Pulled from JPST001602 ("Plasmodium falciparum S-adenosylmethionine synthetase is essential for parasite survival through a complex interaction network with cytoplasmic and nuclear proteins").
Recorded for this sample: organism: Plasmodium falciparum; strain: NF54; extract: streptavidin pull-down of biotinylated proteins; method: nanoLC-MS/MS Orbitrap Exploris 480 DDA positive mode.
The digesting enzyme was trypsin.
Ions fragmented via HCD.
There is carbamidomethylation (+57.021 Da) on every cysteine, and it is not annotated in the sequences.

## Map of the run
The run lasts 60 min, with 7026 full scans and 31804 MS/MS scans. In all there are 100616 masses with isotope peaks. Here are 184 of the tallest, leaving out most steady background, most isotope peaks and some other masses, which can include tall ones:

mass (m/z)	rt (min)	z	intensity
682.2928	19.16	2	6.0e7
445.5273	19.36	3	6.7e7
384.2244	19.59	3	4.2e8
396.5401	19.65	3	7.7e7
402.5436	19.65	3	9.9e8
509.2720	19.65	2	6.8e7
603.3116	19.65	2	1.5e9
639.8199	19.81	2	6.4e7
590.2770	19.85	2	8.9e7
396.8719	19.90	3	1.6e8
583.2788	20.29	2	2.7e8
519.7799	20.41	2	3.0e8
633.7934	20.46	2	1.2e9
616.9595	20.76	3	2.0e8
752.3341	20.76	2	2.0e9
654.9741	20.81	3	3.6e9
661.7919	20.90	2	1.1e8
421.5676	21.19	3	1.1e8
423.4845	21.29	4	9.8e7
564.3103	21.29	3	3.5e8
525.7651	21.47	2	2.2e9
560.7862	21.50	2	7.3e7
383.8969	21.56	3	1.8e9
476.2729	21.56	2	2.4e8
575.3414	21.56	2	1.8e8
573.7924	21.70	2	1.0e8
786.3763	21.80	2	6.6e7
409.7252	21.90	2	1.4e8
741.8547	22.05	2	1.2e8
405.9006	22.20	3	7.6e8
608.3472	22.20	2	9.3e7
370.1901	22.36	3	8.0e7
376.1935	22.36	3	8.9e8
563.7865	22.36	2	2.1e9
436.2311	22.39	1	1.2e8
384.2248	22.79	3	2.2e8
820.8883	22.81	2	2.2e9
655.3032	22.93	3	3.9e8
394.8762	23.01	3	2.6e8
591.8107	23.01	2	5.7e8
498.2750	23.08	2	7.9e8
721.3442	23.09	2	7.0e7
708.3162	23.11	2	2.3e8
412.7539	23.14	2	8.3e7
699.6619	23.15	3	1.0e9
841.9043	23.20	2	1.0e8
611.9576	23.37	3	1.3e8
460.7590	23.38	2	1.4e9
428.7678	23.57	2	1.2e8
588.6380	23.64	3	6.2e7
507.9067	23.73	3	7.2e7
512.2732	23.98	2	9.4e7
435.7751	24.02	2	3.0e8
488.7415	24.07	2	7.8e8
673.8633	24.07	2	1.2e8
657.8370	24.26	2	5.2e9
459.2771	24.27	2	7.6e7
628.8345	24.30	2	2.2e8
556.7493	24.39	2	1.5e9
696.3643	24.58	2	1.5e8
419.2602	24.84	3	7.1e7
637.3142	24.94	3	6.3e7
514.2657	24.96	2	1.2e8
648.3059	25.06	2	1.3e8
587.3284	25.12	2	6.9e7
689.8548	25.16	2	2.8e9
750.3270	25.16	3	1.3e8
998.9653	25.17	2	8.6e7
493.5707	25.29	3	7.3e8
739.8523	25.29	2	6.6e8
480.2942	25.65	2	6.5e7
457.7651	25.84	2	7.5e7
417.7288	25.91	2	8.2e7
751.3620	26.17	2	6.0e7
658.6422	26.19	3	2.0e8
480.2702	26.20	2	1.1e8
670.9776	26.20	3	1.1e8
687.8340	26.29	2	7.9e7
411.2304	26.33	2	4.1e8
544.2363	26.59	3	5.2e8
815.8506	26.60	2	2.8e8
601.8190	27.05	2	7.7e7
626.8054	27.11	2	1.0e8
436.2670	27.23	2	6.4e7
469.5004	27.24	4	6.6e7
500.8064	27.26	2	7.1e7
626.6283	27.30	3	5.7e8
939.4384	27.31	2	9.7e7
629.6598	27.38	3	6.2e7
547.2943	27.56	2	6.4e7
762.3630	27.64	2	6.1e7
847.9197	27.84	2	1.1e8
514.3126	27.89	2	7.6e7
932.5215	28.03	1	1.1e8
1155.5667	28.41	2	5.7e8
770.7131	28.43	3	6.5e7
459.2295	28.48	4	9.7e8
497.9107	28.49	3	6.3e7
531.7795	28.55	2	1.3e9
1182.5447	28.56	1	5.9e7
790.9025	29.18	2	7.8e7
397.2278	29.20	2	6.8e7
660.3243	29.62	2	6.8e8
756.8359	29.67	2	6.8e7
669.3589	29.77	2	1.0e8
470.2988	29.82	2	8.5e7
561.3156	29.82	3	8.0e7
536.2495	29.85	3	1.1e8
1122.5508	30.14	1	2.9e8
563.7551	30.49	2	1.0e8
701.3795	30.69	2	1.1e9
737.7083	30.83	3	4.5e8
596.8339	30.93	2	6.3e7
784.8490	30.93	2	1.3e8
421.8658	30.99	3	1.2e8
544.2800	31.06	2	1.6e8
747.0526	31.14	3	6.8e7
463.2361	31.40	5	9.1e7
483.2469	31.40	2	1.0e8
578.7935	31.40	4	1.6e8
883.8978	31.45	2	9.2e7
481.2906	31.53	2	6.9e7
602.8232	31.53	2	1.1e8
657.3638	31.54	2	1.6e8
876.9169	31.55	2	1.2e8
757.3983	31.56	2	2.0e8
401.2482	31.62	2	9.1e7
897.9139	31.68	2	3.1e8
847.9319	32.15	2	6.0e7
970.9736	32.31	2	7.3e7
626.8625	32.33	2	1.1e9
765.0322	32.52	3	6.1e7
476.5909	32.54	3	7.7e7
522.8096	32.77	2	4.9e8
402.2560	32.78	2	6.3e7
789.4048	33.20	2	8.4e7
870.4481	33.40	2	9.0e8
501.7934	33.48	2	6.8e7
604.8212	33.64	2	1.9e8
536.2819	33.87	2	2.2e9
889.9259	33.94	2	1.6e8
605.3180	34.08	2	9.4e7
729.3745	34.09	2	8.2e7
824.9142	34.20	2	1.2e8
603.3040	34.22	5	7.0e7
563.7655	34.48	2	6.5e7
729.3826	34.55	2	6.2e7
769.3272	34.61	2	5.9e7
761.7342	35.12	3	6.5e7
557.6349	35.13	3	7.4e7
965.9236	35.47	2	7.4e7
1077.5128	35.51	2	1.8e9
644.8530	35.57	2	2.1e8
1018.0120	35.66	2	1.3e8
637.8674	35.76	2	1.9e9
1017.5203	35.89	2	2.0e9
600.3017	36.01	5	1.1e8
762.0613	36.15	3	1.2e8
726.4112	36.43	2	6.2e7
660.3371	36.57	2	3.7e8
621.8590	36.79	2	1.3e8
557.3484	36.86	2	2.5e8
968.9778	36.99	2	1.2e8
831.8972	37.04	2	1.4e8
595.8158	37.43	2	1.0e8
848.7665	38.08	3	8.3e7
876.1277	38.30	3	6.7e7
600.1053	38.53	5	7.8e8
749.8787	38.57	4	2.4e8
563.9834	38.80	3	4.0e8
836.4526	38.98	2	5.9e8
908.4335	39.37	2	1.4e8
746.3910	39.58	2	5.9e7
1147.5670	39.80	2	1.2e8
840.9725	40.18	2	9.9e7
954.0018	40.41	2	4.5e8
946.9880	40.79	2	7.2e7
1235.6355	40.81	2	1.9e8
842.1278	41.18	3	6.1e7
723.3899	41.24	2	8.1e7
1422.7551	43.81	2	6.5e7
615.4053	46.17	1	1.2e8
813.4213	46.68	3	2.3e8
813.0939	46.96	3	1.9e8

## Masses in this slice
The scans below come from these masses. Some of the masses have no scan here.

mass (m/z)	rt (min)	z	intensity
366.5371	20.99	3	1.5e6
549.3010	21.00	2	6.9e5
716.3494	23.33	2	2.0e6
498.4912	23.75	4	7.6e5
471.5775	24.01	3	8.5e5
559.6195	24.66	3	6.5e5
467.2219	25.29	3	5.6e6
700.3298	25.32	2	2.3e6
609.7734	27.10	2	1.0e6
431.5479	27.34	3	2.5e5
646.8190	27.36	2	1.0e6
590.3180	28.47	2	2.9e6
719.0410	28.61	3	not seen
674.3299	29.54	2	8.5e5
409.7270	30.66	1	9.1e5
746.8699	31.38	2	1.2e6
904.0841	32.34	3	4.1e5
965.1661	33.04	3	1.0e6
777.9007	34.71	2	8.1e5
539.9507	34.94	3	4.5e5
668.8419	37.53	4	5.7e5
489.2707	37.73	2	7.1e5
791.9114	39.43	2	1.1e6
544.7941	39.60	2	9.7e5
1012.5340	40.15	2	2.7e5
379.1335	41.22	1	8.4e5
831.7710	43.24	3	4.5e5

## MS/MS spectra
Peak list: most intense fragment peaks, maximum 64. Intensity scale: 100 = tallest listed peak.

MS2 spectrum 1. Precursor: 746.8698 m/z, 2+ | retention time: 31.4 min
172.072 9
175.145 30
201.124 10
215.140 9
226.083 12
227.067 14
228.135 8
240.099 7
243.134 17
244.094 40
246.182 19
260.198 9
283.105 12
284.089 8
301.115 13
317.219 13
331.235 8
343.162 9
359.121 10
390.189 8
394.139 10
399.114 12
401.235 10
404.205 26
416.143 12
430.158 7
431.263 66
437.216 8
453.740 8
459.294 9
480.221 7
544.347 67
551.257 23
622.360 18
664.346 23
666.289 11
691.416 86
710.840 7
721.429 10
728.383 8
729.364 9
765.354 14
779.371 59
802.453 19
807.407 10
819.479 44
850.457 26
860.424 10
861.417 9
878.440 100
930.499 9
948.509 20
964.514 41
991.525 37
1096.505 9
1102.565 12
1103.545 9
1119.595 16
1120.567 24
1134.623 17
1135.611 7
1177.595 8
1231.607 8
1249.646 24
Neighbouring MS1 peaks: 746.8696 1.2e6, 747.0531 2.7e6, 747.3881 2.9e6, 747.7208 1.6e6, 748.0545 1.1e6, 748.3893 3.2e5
Top candidate: DQDGINEVYQALK
P(correct): 0.99
Next best: none
Assigned peaks:
- 226.083: b2-H2O
- 227.067: b2-NH3
- 244.094: b2
- 260.198: y2
- 301.115: int(QDG)
- 331.235: y3
- 343.162: int(NEV)
- 359.121: b3
- 399.114: b4-NH3
- 416.143: b4
- 459.294: y4
- 622.360: y5
- 721.429: y6
- 964.514: y8
- 1134.623: y10
- 1249.646: y11

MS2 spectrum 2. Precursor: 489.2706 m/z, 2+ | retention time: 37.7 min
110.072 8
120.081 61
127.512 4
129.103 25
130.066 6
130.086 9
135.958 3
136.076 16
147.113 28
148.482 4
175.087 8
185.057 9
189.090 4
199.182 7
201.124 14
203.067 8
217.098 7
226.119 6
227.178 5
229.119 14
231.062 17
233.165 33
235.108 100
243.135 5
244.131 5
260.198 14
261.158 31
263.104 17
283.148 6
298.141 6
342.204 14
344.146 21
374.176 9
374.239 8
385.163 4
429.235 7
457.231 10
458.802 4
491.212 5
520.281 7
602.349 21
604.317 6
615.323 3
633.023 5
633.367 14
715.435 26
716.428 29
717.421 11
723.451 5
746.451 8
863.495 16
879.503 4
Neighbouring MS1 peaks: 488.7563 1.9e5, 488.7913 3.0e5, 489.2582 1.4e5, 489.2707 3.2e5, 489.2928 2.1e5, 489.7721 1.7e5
Top candidate: DFLDLLNK
P(correct): 0.99
Next best: none
Assigned peaks:
- 120.081: immonium F
- 129.103: y1-H2O
- 130.086: y1-NH3
- 147.113: y1
- 199.182: int(LL-CO)
- 201.124: int(LD-CO)
- 227.178: int(LL)
- 229.119: int(LD)
- 235.108: a2
- 244.131: y2-NH3
- 261.158: y2
- 263.104: b2
- 342.204: int(LDL)
- 374.239: y3
- 491.212: b4
- 602.349: y5
- 715.435: y6

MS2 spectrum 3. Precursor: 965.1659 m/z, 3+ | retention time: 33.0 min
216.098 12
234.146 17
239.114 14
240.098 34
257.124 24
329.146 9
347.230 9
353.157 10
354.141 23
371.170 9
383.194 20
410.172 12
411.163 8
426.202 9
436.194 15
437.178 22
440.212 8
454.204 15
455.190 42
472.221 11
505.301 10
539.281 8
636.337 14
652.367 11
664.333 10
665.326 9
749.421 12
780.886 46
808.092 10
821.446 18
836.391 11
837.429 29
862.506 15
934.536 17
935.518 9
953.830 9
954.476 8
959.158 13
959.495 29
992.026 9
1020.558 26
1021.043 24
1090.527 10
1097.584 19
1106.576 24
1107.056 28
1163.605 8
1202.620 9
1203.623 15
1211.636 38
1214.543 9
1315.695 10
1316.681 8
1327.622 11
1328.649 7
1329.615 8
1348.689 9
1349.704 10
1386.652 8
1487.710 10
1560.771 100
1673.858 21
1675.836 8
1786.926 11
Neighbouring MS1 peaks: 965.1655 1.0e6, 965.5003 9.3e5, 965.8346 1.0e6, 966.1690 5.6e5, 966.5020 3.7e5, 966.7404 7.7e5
Top candidate: no peptide assigned

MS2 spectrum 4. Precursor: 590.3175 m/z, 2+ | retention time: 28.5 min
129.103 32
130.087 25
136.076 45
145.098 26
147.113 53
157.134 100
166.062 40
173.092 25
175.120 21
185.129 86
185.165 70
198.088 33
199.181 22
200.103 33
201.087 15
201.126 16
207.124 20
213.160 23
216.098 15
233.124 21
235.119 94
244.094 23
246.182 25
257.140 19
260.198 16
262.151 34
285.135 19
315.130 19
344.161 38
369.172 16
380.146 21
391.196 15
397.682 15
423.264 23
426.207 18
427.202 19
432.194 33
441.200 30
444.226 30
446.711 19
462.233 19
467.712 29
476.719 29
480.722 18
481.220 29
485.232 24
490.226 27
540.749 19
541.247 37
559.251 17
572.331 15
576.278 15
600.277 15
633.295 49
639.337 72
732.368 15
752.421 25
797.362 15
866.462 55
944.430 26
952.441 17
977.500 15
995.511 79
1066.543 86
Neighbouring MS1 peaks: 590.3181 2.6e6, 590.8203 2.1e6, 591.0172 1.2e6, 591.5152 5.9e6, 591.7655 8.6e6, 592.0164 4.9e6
Top candidate: IAENISEYIK
P(correct): 0.99
Next best: none
Assigned peaks:
- 129.103: y1-H2O
- 130.087: y1-NH3
- 136.076: immonium Y
- 147.113: y1
- 157.134: a2
- 185.129: b2
- 260.198: y2
- 315.130: int(AEN)
- 380.146: int(SEY)
- 423.264: y3
- 639.337: y5
- 752.421: y6
- 866.462: y7
- 977.500: y8-H2O
- 995.511: y8
- 1066.543: y9

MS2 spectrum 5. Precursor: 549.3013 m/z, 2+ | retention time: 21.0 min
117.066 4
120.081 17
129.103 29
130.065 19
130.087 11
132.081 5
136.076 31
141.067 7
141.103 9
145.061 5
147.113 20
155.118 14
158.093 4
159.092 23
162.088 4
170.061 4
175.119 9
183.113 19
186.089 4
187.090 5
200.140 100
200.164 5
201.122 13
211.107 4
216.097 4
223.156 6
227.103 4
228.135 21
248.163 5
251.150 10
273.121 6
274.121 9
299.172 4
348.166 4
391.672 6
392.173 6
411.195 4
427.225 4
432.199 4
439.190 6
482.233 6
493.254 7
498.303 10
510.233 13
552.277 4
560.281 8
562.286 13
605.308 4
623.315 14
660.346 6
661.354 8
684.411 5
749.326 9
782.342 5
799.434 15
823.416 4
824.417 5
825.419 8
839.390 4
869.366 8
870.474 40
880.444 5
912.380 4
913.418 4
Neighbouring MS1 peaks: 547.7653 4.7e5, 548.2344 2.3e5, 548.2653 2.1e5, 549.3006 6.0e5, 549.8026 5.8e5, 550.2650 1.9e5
Top candidate: NIADSVHITK
P(correct): 0.99
Next best: none
Assigned peaks:
- 129.103: y1-H2O
- 130.087: y1-NH3
- 147.113: y1
- 200.140: a2
- 211.107: b2-NH3
- 228.135: b2
- 248.163: y2
- 299.172: b3
- 427.225: y8-NH3²⁺
- 498.303: y4
- 684.411: y6
- 799.434: y7
- 870.474: y8

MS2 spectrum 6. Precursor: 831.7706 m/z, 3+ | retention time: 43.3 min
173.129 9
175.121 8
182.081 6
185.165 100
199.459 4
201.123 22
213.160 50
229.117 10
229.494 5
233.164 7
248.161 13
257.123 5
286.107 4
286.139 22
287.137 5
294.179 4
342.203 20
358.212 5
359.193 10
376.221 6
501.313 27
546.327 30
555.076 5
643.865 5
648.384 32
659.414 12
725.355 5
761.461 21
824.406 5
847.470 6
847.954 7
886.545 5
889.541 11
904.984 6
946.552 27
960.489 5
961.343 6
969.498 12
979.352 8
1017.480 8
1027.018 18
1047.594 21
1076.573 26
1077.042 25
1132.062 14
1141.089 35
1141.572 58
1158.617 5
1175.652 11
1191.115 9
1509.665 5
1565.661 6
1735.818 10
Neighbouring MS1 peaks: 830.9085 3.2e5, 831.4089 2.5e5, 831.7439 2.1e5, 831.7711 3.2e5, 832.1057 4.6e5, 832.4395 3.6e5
Top candidate: LVEVDEDFIRDEFNLIGLQTK
P(correct): 0.99
Next best: none
Assigned peaks:
- 185.165: a2
- 201.123: int(VE-CO)
- 213.160: b2
- 229.117: int(VE)
- 248.161: y2
- 342.203: b3
- 358.212: y3-H2O
- 359.193: y3-NH3
- 376.221: y3
- 546.327: y5
- 659.414: y6
- 847.470: y14²⁺
- 886.545: y8
- 904.984: y15²⁺
- 969.498: y16²⁺
- 1027.018: y17²⁺
- 1132.062: y19-H2O²⁺

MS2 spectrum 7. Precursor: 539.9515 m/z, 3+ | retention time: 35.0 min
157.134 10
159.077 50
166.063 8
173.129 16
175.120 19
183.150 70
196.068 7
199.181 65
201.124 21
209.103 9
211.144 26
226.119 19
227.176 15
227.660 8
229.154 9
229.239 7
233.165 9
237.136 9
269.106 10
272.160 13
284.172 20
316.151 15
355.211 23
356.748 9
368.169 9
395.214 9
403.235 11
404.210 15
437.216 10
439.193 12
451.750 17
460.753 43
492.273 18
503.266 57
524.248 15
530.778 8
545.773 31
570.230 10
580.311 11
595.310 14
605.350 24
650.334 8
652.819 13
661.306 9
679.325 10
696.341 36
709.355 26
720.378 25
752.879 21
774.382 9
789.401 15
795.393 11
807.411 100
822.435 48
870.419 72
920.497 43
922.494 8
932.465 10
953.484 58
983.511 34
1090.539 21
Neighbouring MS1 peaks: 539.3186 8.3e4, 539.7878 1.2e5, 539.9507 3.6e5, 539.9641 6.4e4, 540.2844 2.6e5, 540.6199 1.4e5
Top candidate: ILSDVHMLEELYR
P(correct): 0.99
Next best: none
Assigned peaks:
- 175.120: y1
- 199.181: a2
- 227.176: b2
- 316.151: int(LSD)
- 439.193: int(SDVH)
- 545.773: y8²⁺
- 580.311: y4
- 595.310: y9²⁺
- 652.819: y10²⁺
- 696.341: y11²⁺
- 709.355: y5
- 752.879: y12²⁺
- 822.435: y6
- 953.484: y7
- 1090.539: y8

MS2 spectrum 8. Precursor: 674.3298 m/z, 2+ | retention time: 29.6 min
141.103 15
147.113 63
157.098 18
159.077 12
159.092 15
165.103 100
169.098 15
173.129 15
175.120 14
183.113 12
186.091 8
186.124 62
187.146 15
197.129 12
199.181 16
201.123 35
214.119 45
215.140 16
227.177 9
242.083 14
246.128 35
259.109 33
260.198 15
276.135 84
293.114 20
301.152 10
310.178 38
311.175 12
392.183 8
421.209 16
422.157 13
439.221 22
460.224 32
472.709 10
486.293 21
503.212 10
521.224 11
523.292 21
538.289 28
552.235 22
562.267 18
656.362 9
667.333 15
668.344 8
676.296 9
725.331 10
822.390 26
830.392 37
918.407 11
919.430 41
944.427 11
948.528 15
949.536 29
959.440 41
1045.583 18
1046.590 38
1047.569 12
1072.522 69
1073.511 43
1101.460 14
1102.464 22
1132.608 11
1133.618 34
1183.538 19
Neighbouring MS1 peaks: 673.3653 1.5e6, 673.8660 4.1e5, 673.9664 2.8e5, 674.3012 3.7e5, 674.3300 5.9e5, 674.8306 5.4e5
Top candidate: FQIEYEVEYK
P(correct): 0.99
Next best: none
Assigned peaks:
- 147.113: y1
- 259.109: b2-NH3
- 276.135: b2
- 310.178: y2
- 392.183: int(YEV)
- 421.209: y3-H2O
- 422.157: int(EYE)
- 439.221: y3
- 521.224: int(EYEV)
- 538.289: y4
- 667.333: y5
- 830.392: y6
- 959.440: y7
- 1072.522: y8
- 1183.538: b9-H2O

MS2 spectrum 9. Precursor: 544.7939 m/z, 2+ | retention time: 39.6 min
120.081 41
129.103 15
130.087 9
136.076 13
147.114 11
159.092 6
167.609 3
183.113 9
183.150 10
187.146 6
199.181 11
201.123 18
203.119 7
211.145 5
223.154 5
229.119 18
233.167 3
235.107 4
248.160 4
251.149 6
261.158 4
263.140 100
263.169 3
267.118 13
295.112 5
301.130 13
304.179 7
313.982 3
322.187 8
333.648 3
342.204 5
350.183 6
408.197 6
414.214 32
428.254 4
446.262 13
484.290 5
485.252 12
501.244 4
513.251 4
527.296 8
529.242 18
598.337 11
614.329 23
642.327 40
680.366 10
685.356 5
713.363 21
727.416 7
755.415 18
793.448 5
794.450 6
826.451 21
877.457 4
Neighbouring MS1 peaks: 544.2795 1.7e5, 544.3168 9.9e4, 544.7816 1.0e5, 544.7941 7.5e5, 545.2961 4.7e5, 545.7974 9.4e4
Top candidate: LDIYHIAPF
P(correct): 0.95
Next best: none
Assigned peaks:
- 120.081: immonium F
- 136.076: immonium Y
- 201.123: a2
- 223.154: int(HI-CO)
- 229.119: b2
- 251.149: int(HI)
- 263.140: y2
- 301.130: int(YH)
- 322.187: int(HIA)
- 342.204: b3
- 414.214: int(IYH)
- 485.252: int(YHIA)
- 527.296: int(IYHI)
- 529.242: int(DIYH)
- 614.329: a5
- 642.327: b5
- 727.416: a6
- 755.415: b6
- 826.451: b7

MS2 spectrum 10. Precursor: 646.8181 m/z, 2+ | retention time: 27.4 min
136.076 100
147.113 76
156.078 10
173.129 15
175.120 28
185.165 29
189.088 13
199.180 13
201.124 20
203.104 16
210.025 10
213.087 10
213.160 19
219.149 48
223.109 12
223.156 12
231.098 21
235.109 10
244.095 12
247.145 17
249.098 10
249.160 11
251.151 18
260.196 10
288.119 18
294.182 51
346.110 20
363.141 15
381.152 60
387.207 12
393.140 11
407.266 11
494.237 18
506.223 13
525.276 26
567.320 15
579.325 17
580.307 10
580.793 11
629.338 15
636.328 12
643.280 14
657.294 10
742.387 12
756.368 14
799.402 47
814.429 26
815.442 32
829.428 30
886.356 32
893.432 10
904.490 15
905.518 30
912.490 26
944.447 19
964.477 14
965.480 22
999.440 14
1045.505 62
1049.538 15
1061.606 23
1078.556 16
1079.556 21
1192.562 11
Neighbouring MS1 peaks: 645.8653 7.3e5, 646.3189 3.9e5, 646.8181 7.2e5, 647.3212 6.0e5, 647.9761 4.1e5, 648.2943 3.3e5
Top candidate: DQHIYNDIFK
P(correct): 0.99
Next best: none
Assigned peaks:
- 136.076: immonium Y
- 147.113: y1
- 244.095: b2
- 294.182: y2
- 363.141: b3-H2O
- 381.152: b3
- 393.140: int(YND)
- 407.266: y3
- 494.237: b4
- 506.223: int(IYND)
- 525.276: y8²⁺
- 580.307: y9-H2O²⁺
- 580.793: y9-NH3²⁺
- 636.328: y5
- 657.294: b5
- 799.402: y6
- 886.356: b7
- 912.490: y7
- 999.440: b8
- 1049.538: y8

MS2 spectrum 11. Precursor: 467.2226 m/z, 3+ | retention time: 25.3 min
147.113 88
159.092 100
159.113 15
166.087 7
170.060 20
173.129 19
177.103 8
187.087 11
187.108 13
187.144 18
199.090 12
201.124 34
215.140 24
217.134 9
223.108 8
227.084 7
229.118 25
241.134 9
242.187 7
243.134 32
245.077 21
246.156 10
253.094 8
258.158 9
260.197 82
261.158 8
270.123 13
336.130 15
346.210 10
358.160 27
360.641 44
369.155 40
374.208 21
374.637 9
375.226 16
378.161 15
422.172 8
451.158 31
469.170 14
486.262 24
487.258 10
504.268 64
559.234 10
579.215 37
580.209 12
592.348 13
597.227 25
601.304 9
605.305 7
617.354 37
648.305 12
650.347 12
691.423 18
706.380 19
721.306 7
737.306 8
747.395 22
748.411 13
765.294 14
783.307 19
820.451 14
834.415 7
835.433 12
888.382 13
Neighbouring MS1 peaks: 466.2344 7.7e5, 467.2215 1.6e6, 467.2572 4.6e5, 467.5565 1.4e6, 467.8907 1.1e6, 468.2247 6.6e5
Top candidate: ESHDQWIEDIK
P(correct): 0.99
Next best: none
Assigned peaks:
- 147.113: y1
- 159.092: immonium W
- 201.124: int(DI-CO)
- 215.140: int(IE-CO)
- 229.118: int(DI)
- 242.187: y2-H2O
- 243.134: int(IE)
- 245.077: int(ED)
- 253.094: int(HD)
- 260.197: y2
- 336.130: b3-H2O
- 358.160: int(IED)
- 375.226: y3
- 451.158: b4-H2O
- 469.170: b4
- 486.262: y4-H2O
- 504.268: y4
- 579.215: b5-H2O
- 597.227: b5
- 617.354: y5
- 765.294: b6-H2O
- 783.307: b6

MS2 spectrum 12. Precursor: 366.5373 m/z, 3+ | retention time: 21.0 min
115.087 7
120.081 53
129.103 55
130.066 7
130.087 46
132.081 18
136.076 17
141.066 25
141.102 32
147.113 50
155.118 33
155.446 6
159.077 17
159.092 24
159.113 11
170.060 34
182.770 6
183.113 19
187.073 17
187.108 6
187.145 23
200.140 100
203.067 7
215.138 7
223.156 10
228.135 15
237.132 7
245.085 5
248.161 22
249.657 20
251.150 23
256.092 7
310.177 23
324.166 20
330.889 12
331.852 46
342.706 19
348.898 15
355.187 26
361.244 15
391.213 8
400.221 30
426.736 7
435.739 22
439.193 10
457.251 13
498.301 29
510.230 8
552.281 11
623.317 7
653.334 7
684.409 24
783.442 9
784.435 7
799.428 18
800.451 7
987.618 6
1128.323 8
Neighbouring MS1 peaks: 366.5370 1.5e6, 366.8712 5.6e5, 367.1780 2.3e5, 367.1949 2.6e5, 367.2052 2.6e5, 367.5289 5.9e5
Same neutral mass as scan 5, at another charge and at about the same time. Recurring here: that scan's b2, y1, y2, y4, y6 and y7.
Top candidate: NIADSVHITK
P(correct): 0.99
Next best: none
Assigned peaks:
- 129.103: y1-H2O
- 130.087: y1-NH3
- 147.113: y1
- 200.140: a2
- 228.135: b2
- 248.161: y2
- 249.657: y4²⁺
- 324.166: int(SVH)
- 342.706: y6²⁺
- 361.244: y3
- 391.213: y7-H2O²⁺
- 400.221: y7²⁺
- 426.736: y8-H2O²⁺
- 435.739: y8²⁺
- 439.193: int(DSVH)
- 498.301: y4
- 684.409: y6
- 799.428: y7

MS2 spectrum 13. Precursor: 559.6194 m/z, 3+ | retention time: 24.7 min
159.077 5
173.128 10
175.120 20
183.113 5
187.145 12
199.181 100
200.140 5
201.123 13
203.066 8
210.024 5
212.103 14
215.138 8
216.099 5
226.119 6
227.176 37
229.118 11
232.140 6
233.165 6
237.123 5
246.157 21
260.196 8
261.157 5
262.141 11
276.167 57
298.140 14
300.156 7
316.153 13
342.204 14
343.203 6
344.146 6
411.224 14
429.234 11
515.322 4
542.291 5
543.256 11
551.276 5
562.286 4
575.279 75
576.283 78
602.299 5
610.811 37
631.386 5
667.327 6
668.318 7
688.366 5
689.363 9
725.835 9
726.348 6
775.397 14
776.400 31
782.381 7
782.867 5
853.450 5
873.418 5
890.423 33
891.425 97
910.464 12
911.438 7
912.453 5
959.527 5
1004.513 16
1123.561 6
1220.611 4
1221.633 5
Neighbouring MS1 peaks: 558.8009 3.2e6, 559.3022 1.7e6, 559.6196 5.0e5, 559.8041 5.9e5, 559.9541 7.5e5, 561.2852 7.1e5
Top candidate: ILDDPNVDKYEIDK
P(correct): 0.99
Next best: none
Assigned peaks:
- 199.181: a2
- 227.176: b2
- 262.141: y2
- 342.204: b3
- 344.146: int(LDD)
- 562.286: y9²⁺
- 602.299: y10-NH3²⁺
- 610.811: y10²⁺
- 667.327: y5
- 668.318: b6
- 725.835: y12²⁺
- 782.381: y13²⁺
- 910.464: y7
- 1123.561: y9
- 1220.611: y10

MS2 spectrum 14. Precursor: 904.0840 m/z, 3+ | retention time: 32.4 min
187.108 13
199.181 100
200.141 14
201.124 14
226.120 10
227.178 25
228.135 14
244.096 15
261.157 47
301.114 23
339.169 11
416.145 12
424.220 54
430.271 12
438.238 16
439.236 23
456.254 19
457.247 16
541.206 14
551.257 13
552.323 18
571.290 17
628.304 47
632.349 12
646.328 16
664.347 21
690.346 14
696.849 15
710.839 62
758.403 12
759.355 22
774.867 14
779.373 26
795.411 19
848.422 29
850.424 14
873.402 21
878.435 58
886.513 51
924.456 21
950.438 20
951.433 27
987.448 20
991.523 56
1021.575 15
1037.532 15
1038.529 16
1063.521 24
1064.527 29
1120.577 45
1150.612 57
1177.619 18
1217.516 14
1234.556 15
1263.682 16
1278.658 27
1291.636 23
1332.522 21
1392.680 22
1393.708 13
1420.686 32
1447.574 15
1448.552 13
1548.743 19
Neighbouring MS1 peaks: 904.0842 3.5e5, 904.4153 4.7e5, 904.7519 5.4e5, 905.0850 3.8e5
Top candidate: IISTLHLNEELDDDDNNMGFYNK
P(correct): 0.99
Next best: none
Assigned peaks:
- 199.181: a2
- 227.178: b2
- 261.157: y2
- 424.220: y3
- 439.236: int(STLH)
- 571.290: y4
- 628.304: y5
- 632.349: b11²⁺
- 759.355: y6
- 873.402: y7
- 987.448: y8
- 1021.575: b9
- 1150.612: b10
- 1263.682: b11
- 1332.522: y11

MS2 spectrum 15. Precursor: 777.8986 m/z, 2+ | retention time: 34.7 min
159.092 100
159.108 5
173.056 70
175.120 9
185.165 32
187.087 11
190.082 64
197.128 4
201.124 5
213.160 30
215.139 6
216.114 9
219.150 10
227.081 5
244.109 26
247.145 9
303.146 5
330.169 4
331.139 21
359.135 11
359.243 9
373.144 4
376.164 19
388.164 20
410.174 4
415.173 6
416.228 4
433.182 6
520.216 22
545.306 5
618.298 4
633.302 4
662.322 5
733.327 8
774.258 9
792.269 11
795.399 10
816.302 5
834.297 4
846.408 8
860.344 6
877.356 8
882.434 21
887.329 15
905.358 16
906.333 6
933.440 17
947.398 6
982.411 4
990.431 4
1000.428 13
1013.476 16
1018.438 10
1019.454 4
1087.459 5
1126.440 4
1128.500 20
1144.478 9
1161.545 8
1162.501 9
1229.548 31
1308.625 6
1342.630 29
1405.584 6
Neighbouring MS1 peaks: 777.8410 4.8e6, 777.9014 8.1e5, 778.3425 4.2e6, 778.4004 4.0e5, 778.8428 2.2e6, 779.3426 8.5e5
Top candidate: no peptide assigned

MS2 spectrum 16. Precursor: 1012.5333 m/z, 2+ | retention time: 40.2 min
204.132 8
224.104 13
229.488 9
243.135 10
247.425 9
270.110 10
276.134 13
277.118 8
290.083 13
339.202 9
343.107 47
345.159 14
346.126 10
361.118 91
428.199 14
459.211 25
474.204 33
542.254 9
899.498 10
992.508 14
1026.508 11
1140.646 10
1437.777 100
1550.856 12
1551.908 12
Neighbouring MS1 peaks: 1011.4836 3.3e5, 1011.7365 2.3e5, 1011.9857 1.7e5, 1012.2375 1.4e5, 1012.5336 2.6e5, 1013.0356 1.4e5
Top candidate: ECAIIPAEEPQINLWIK
P(correct): 0.90
Next best: none
Assigned peaks:
- 290.083: b2
- 339.202: int(PQI)
- 343.107: b3-H2O
- 345.159: int(CAI)
- 361.118: b3
- 474.204: b4
- 1140.646: y9
- 1437.777: y12
- 1550.856: y13

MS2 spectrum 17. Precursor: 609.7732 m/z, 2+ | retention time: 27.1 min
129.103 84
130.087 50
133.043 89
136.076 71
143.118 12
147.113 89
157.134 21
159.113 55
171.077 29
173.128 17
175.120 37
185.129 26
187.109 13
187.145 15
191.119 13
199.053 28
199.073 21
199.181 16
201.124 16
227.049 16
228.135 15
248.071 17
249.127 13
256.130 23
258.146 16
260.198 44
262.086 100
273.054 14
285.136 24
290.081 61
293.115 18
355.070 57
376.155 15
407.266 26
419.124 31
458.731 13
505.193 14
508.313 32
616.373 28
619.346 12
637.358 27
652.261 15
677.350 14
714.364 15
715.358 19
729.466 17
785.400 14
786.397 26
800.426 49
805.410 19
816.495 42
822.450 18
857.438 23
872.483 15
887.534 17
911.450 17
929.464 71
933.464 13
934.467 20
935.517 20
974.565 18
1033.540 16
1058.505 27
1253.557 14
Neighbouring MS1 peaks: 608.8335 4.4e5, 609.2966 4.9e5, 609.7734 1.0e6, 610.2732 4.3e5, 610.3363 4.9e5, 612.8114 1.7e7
Top candidate: CEEYETFLK
P(correct): 0.99
Next best: none
Assigned peaks:
- 129.103: y1-H2O
- 130.087: y1-NH3
- 133.043: a1
- 136.076: immonium Y
- 147.113: y1
- 260.198: y2
- 262.086: a2
- 290.081: b2
- 293.115: int(EY)
- 407.266: y3
- 419.124: b3
- 508.313: y4
- 619.346: y5-H2O
- 637.358: y5
- 800.426: y6
- 911.450: y7-H2O
- 929.464: y7
- 1058.505: y8

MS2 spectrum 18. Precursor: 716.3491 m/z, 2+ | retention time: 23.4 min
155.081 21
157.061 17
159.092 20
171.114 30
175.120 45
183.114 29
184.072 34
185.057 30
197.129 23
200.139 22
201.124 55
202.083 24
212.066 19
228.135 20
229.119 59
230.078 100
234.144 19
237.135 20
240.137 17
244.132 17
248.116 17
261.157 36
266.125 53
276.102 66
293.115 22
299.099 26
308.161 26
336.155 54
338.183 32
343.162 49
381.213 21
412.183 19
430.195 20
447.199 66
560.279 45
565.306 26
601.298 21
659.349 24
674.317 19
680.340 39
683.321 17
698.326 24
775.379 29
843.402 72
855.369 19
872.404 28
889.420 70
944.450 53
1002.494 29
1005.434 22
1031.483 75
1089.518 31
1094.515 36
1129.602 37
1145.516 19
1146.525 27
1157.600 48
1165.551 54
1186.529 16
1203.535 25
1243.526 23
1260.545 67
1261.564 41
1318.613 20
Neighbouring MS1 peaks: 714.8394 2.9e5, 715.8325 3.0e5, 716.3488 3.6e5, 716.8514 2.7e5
Top candidate: IDNSLNTNIHQY
P(correct): 0.99
Next best: none
Assigned peaks:
- 201.124: a2
- 229.119: b2
- 293.115: y2-NH3
- 343.162: b3
- 412.183: b4-H2O
- 430.195: b4
- 447.199: y3
- 560.279: y4
- 674.317: y5
- 775.379: y6
- 855.369: b8-NH3
- 872.404: b8
- 889.420: y7
- 1002.494: y8
- 1089.518: y9
- 1186.529: y10-NH3
- 1318.613: y11

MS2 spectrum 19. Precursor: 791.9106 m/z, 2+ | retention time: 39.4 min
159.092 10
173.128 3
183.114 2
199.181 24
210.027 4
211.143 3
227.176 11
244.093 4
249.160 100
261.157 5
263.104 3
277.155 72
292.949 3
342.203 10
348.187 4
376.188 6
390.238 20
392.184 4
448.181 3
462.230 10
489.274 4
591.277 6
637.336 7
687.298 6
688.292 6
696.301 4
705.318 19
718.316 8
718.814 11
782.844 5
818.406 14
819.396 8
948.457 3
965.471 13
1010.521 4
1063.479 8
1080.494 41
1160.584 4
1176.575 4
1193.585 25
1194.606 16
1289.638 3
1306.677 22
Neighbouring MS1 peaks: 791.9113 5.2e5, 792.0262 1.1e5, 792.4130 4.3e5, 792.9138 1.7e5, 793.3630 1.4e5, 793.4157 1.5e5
Top candidate: YILIDFLNENSNK
P(correct): 0.99
Next best: none
Assigned peaks:
- 199.181: int(IL-CO)
- 227.176: int(IL)
- 244.093: int(NE)
- 249.160: a2
- 261.157: y2
- 263.104: int(DF)
- 277.155: b2
- 342.203: int(LID)
- 348.187: y3
- 376.188: int(IDF)
- 390.238: b3
- 462.230: y4
- 489.274: int(LIDF)
- 591.277: y5
- 687.298: y6-H2O
- 688.292: y6-NH3
- 705.318: y6
- 818.406: y7
- 948.457: y8-NH3
- 965.471: y8
- 1063.479: y9-NH3
- 1080.494: y9
- 1176.575: y10-NH3
- 1193.585: y10
- 1289.638: y11-NH3
- 1306.677: y11

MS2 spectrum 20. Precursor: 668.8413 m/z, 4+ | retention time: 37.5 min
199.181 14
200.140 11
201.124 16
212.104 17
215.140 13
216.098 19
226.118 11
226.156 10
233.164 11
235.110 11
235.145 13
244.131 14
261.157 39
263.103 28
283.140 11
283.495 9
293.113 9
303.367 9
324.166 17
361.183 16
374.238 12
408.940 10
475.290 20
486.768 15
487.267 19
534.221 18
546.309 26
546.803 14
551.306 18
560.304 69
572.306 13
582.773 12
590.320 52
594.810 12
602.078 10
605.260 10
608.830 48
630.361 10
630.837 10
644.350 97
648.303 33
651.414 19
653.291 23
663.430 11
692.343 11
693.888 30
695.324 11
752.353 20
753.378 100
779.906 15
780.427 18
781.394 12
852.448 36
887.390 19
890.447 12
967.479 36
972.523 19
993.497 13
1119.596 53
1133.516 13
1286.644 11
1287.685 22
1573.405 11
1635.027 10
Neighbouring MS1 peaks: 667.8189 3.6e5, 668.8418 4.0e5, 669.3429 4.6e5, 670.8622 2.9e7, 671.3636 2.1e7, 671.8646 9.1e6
Top candidate: VSHLLIHGDFPAVGDFDVYDTLNK
P(correct): 0.99
Next best: none
Assigned peaks:
- 215.140: int(TL)
- 235.110: int(DF-CO)
- 244.131: y2-NH3
- 261.157: y2
- 263.103: int(DF)
- 324.166: b3
- 374.238: y3
- 475.290: y4
- 486.768: b9²⁺
- 551.306: b10-H2O²⁺
- 560.304: b10²⁺
- 572.306: y5-H2O
- 590.320: y5
- 608.830: b11²⁺
- 644.350: b12²⁺
- 663.430: b6
- 693.888: b13²⁺
- 753.378: y6
- 779.906: b15²⁺
- 852.448: y7
- 967.479: y8
- 972.523: b9
- 1119.596: b10
- 1287.685: b12

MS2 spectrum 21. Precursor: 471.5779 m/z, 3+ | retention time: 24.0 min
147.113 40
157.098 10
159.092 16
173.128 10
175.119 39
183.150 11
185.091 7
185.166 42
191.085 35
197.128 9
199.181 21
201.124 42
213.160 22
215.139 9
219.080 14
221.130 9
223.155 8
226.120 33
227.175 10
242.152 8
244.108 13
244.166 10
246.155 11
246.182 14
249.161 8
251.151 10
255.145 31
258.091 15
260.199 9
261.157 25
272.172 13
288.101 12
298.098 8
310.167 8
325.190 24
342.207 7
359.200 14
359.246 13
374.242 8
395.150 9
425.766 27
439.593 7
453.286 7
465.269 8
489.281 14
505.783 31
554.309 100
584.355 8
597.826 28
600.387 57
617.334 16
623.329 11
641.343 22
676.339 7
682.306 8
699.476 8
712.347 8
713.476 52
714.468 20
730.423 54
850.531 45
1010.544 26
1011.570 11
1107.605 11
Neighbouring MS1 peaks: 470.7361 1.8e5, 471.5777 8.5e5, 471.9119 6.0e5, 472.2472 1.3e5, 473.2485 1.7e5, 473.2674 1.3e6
Top candidate: MSSPCHIQIIAR
P(correct): 0.99
Next best: none
Assigned peaks:
- 157.098: int(SP-CO)
- 175.119: y1
- 185.091: int(SP)
- 191.085: a2
- 199.181: int(II-CO)
- 219.080: b2
- 223.155: int(HI-CO)
- 227.175: int(II)
- 242.152: int(IQ)
- 246.155: y2
- 251.151: int(HI)
- 258.091: int(PC)
- 288.101: b3-H2O
- 298.098: int(CH)
- 342.207: y3-NH3
- 359.246: y3
- 395.150: int(PCH)
- 425.766: y7²⁺
- 505.783: y8²⁺
- 554.309: y9²⁺
- 597.826: y10²⁺
- 600.387: y5
- 641.343: y11²⁺
- 713.476: y6
- 850.531: y7
- 1010.544: y8
- 1107.605: y9

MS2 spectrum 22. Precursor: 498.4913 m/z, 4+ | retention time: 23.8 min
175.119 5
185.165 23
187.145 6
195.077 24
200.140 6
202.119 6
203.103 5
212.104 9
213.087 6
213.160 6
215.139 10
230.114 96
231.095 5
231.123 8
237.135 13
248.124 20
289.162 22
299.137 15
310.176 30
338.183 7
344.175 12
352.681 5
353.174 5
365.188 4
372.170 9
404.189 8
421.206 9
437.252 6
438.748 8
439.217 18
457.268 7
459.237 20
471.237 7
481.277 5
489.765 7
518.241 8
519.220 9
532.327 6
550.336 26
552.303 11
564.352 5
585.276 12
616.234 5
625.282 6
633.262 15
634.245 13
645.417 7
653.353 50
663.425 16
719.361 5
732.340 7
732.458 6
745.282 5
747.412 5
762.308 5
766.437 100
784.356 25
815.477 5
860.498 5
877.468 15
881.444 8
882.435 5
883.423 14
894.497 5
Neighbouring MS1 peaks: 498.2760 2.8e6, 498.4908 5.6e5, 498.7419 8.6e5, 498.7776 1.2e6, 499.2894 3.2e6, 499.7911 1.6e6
Top candidate: YPCNIEEIKDHNISMK
P(correct): 0.60
Next best: none
Assigned peaks:
- 231.123: y4-NH3²⁺
- 365.188: y3
Likely also present: TQITIEYK, charge 2, m/z 498.27; its peaks: b2 230.114, y2 310.176, y3 439.217, y4 552.303, y5 653.353, y6 766.437, y7 894.497

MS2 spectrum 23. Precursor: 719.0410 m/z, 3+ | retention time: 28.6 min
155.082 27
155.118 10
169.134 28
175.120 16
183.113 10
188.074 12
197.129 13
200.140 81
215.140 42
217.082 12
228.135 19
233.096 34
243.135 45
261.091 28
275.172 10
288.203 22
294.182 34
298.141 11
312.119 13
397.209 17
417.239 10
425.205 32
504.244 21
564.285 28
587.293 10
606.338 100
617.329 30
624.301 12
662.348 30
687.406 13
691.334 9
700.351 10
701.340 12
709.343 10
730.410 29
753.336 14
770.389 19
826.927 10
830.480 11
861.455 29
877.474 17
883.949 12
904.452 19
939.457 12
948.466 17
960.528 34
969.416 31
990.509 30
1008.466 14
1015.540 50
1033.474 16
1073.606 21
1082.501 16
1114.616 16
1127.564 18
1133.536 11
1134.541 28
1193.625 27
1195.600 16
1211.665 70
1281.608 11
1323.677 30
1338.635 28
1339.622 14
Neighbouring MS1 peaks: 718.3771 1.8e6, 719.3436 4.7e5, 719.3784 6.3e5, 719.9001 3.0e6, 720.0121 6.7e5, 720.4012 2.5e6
Top candidate: ALQTHPNVVIISEEYGAADK
P(correct): 0.85
Next best: none
Assigned peaks:
- 397.209: b4-NH3
- 624.301: y6
- 753.336: y7
- 861.455: b8
- 960.528: b9
- 969.416: y9
- 1073.606: b10
- 1082.501: y10
- 1195.600: y11

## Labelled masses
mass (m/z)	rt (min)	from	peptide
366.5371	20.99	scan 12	NIADSVHITK
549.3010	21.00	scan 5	NIADSVHITK
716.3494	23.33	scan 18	IDNSLNTNIHQY
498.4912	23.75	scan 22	YPCNIEEIKDHNISMK (uncertain)
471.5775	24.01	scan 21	MSSPCHIQIIAR
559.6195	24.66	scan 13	ILDDPNVDKYEIDK
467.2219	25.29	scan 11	ESHDQWIEDIK
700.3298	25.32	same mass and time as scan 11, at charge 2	ESHDQWIEDIK
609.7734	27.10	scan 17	CEEYETFLK
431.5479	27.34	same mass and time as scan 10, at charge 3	DQHIYNDIFK
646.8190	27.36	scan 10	DQHIYNDIFK
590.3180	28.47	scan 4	IAENISEYIK
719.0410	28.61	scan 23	ALQTHPNVVIISEEYGAADK
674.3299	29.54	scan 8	FQIEYEVEYK
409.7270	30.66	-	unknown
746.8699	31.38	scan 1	DQDGINEVYQALK
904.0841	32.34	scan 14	IISTLHLNEELDDDDNNMGFYNK
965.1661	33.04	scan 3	unknown
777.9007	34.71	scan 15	unknown
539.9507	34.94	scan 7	ILSDVHMLEELYR
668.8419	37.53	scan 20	VSHLLIHGDFPAVGDFDVYDTLNK
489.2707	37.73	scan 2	DFLDLLNK
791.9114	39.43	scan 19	YILIDFLNENSNK
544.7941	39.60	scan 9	LDIYHIAPF
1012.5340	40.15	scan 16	ECAIIPAEEPQINLWIK
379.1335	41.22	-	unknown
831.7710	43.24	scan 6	LVEVDEDFIRDEFNLIGLQTK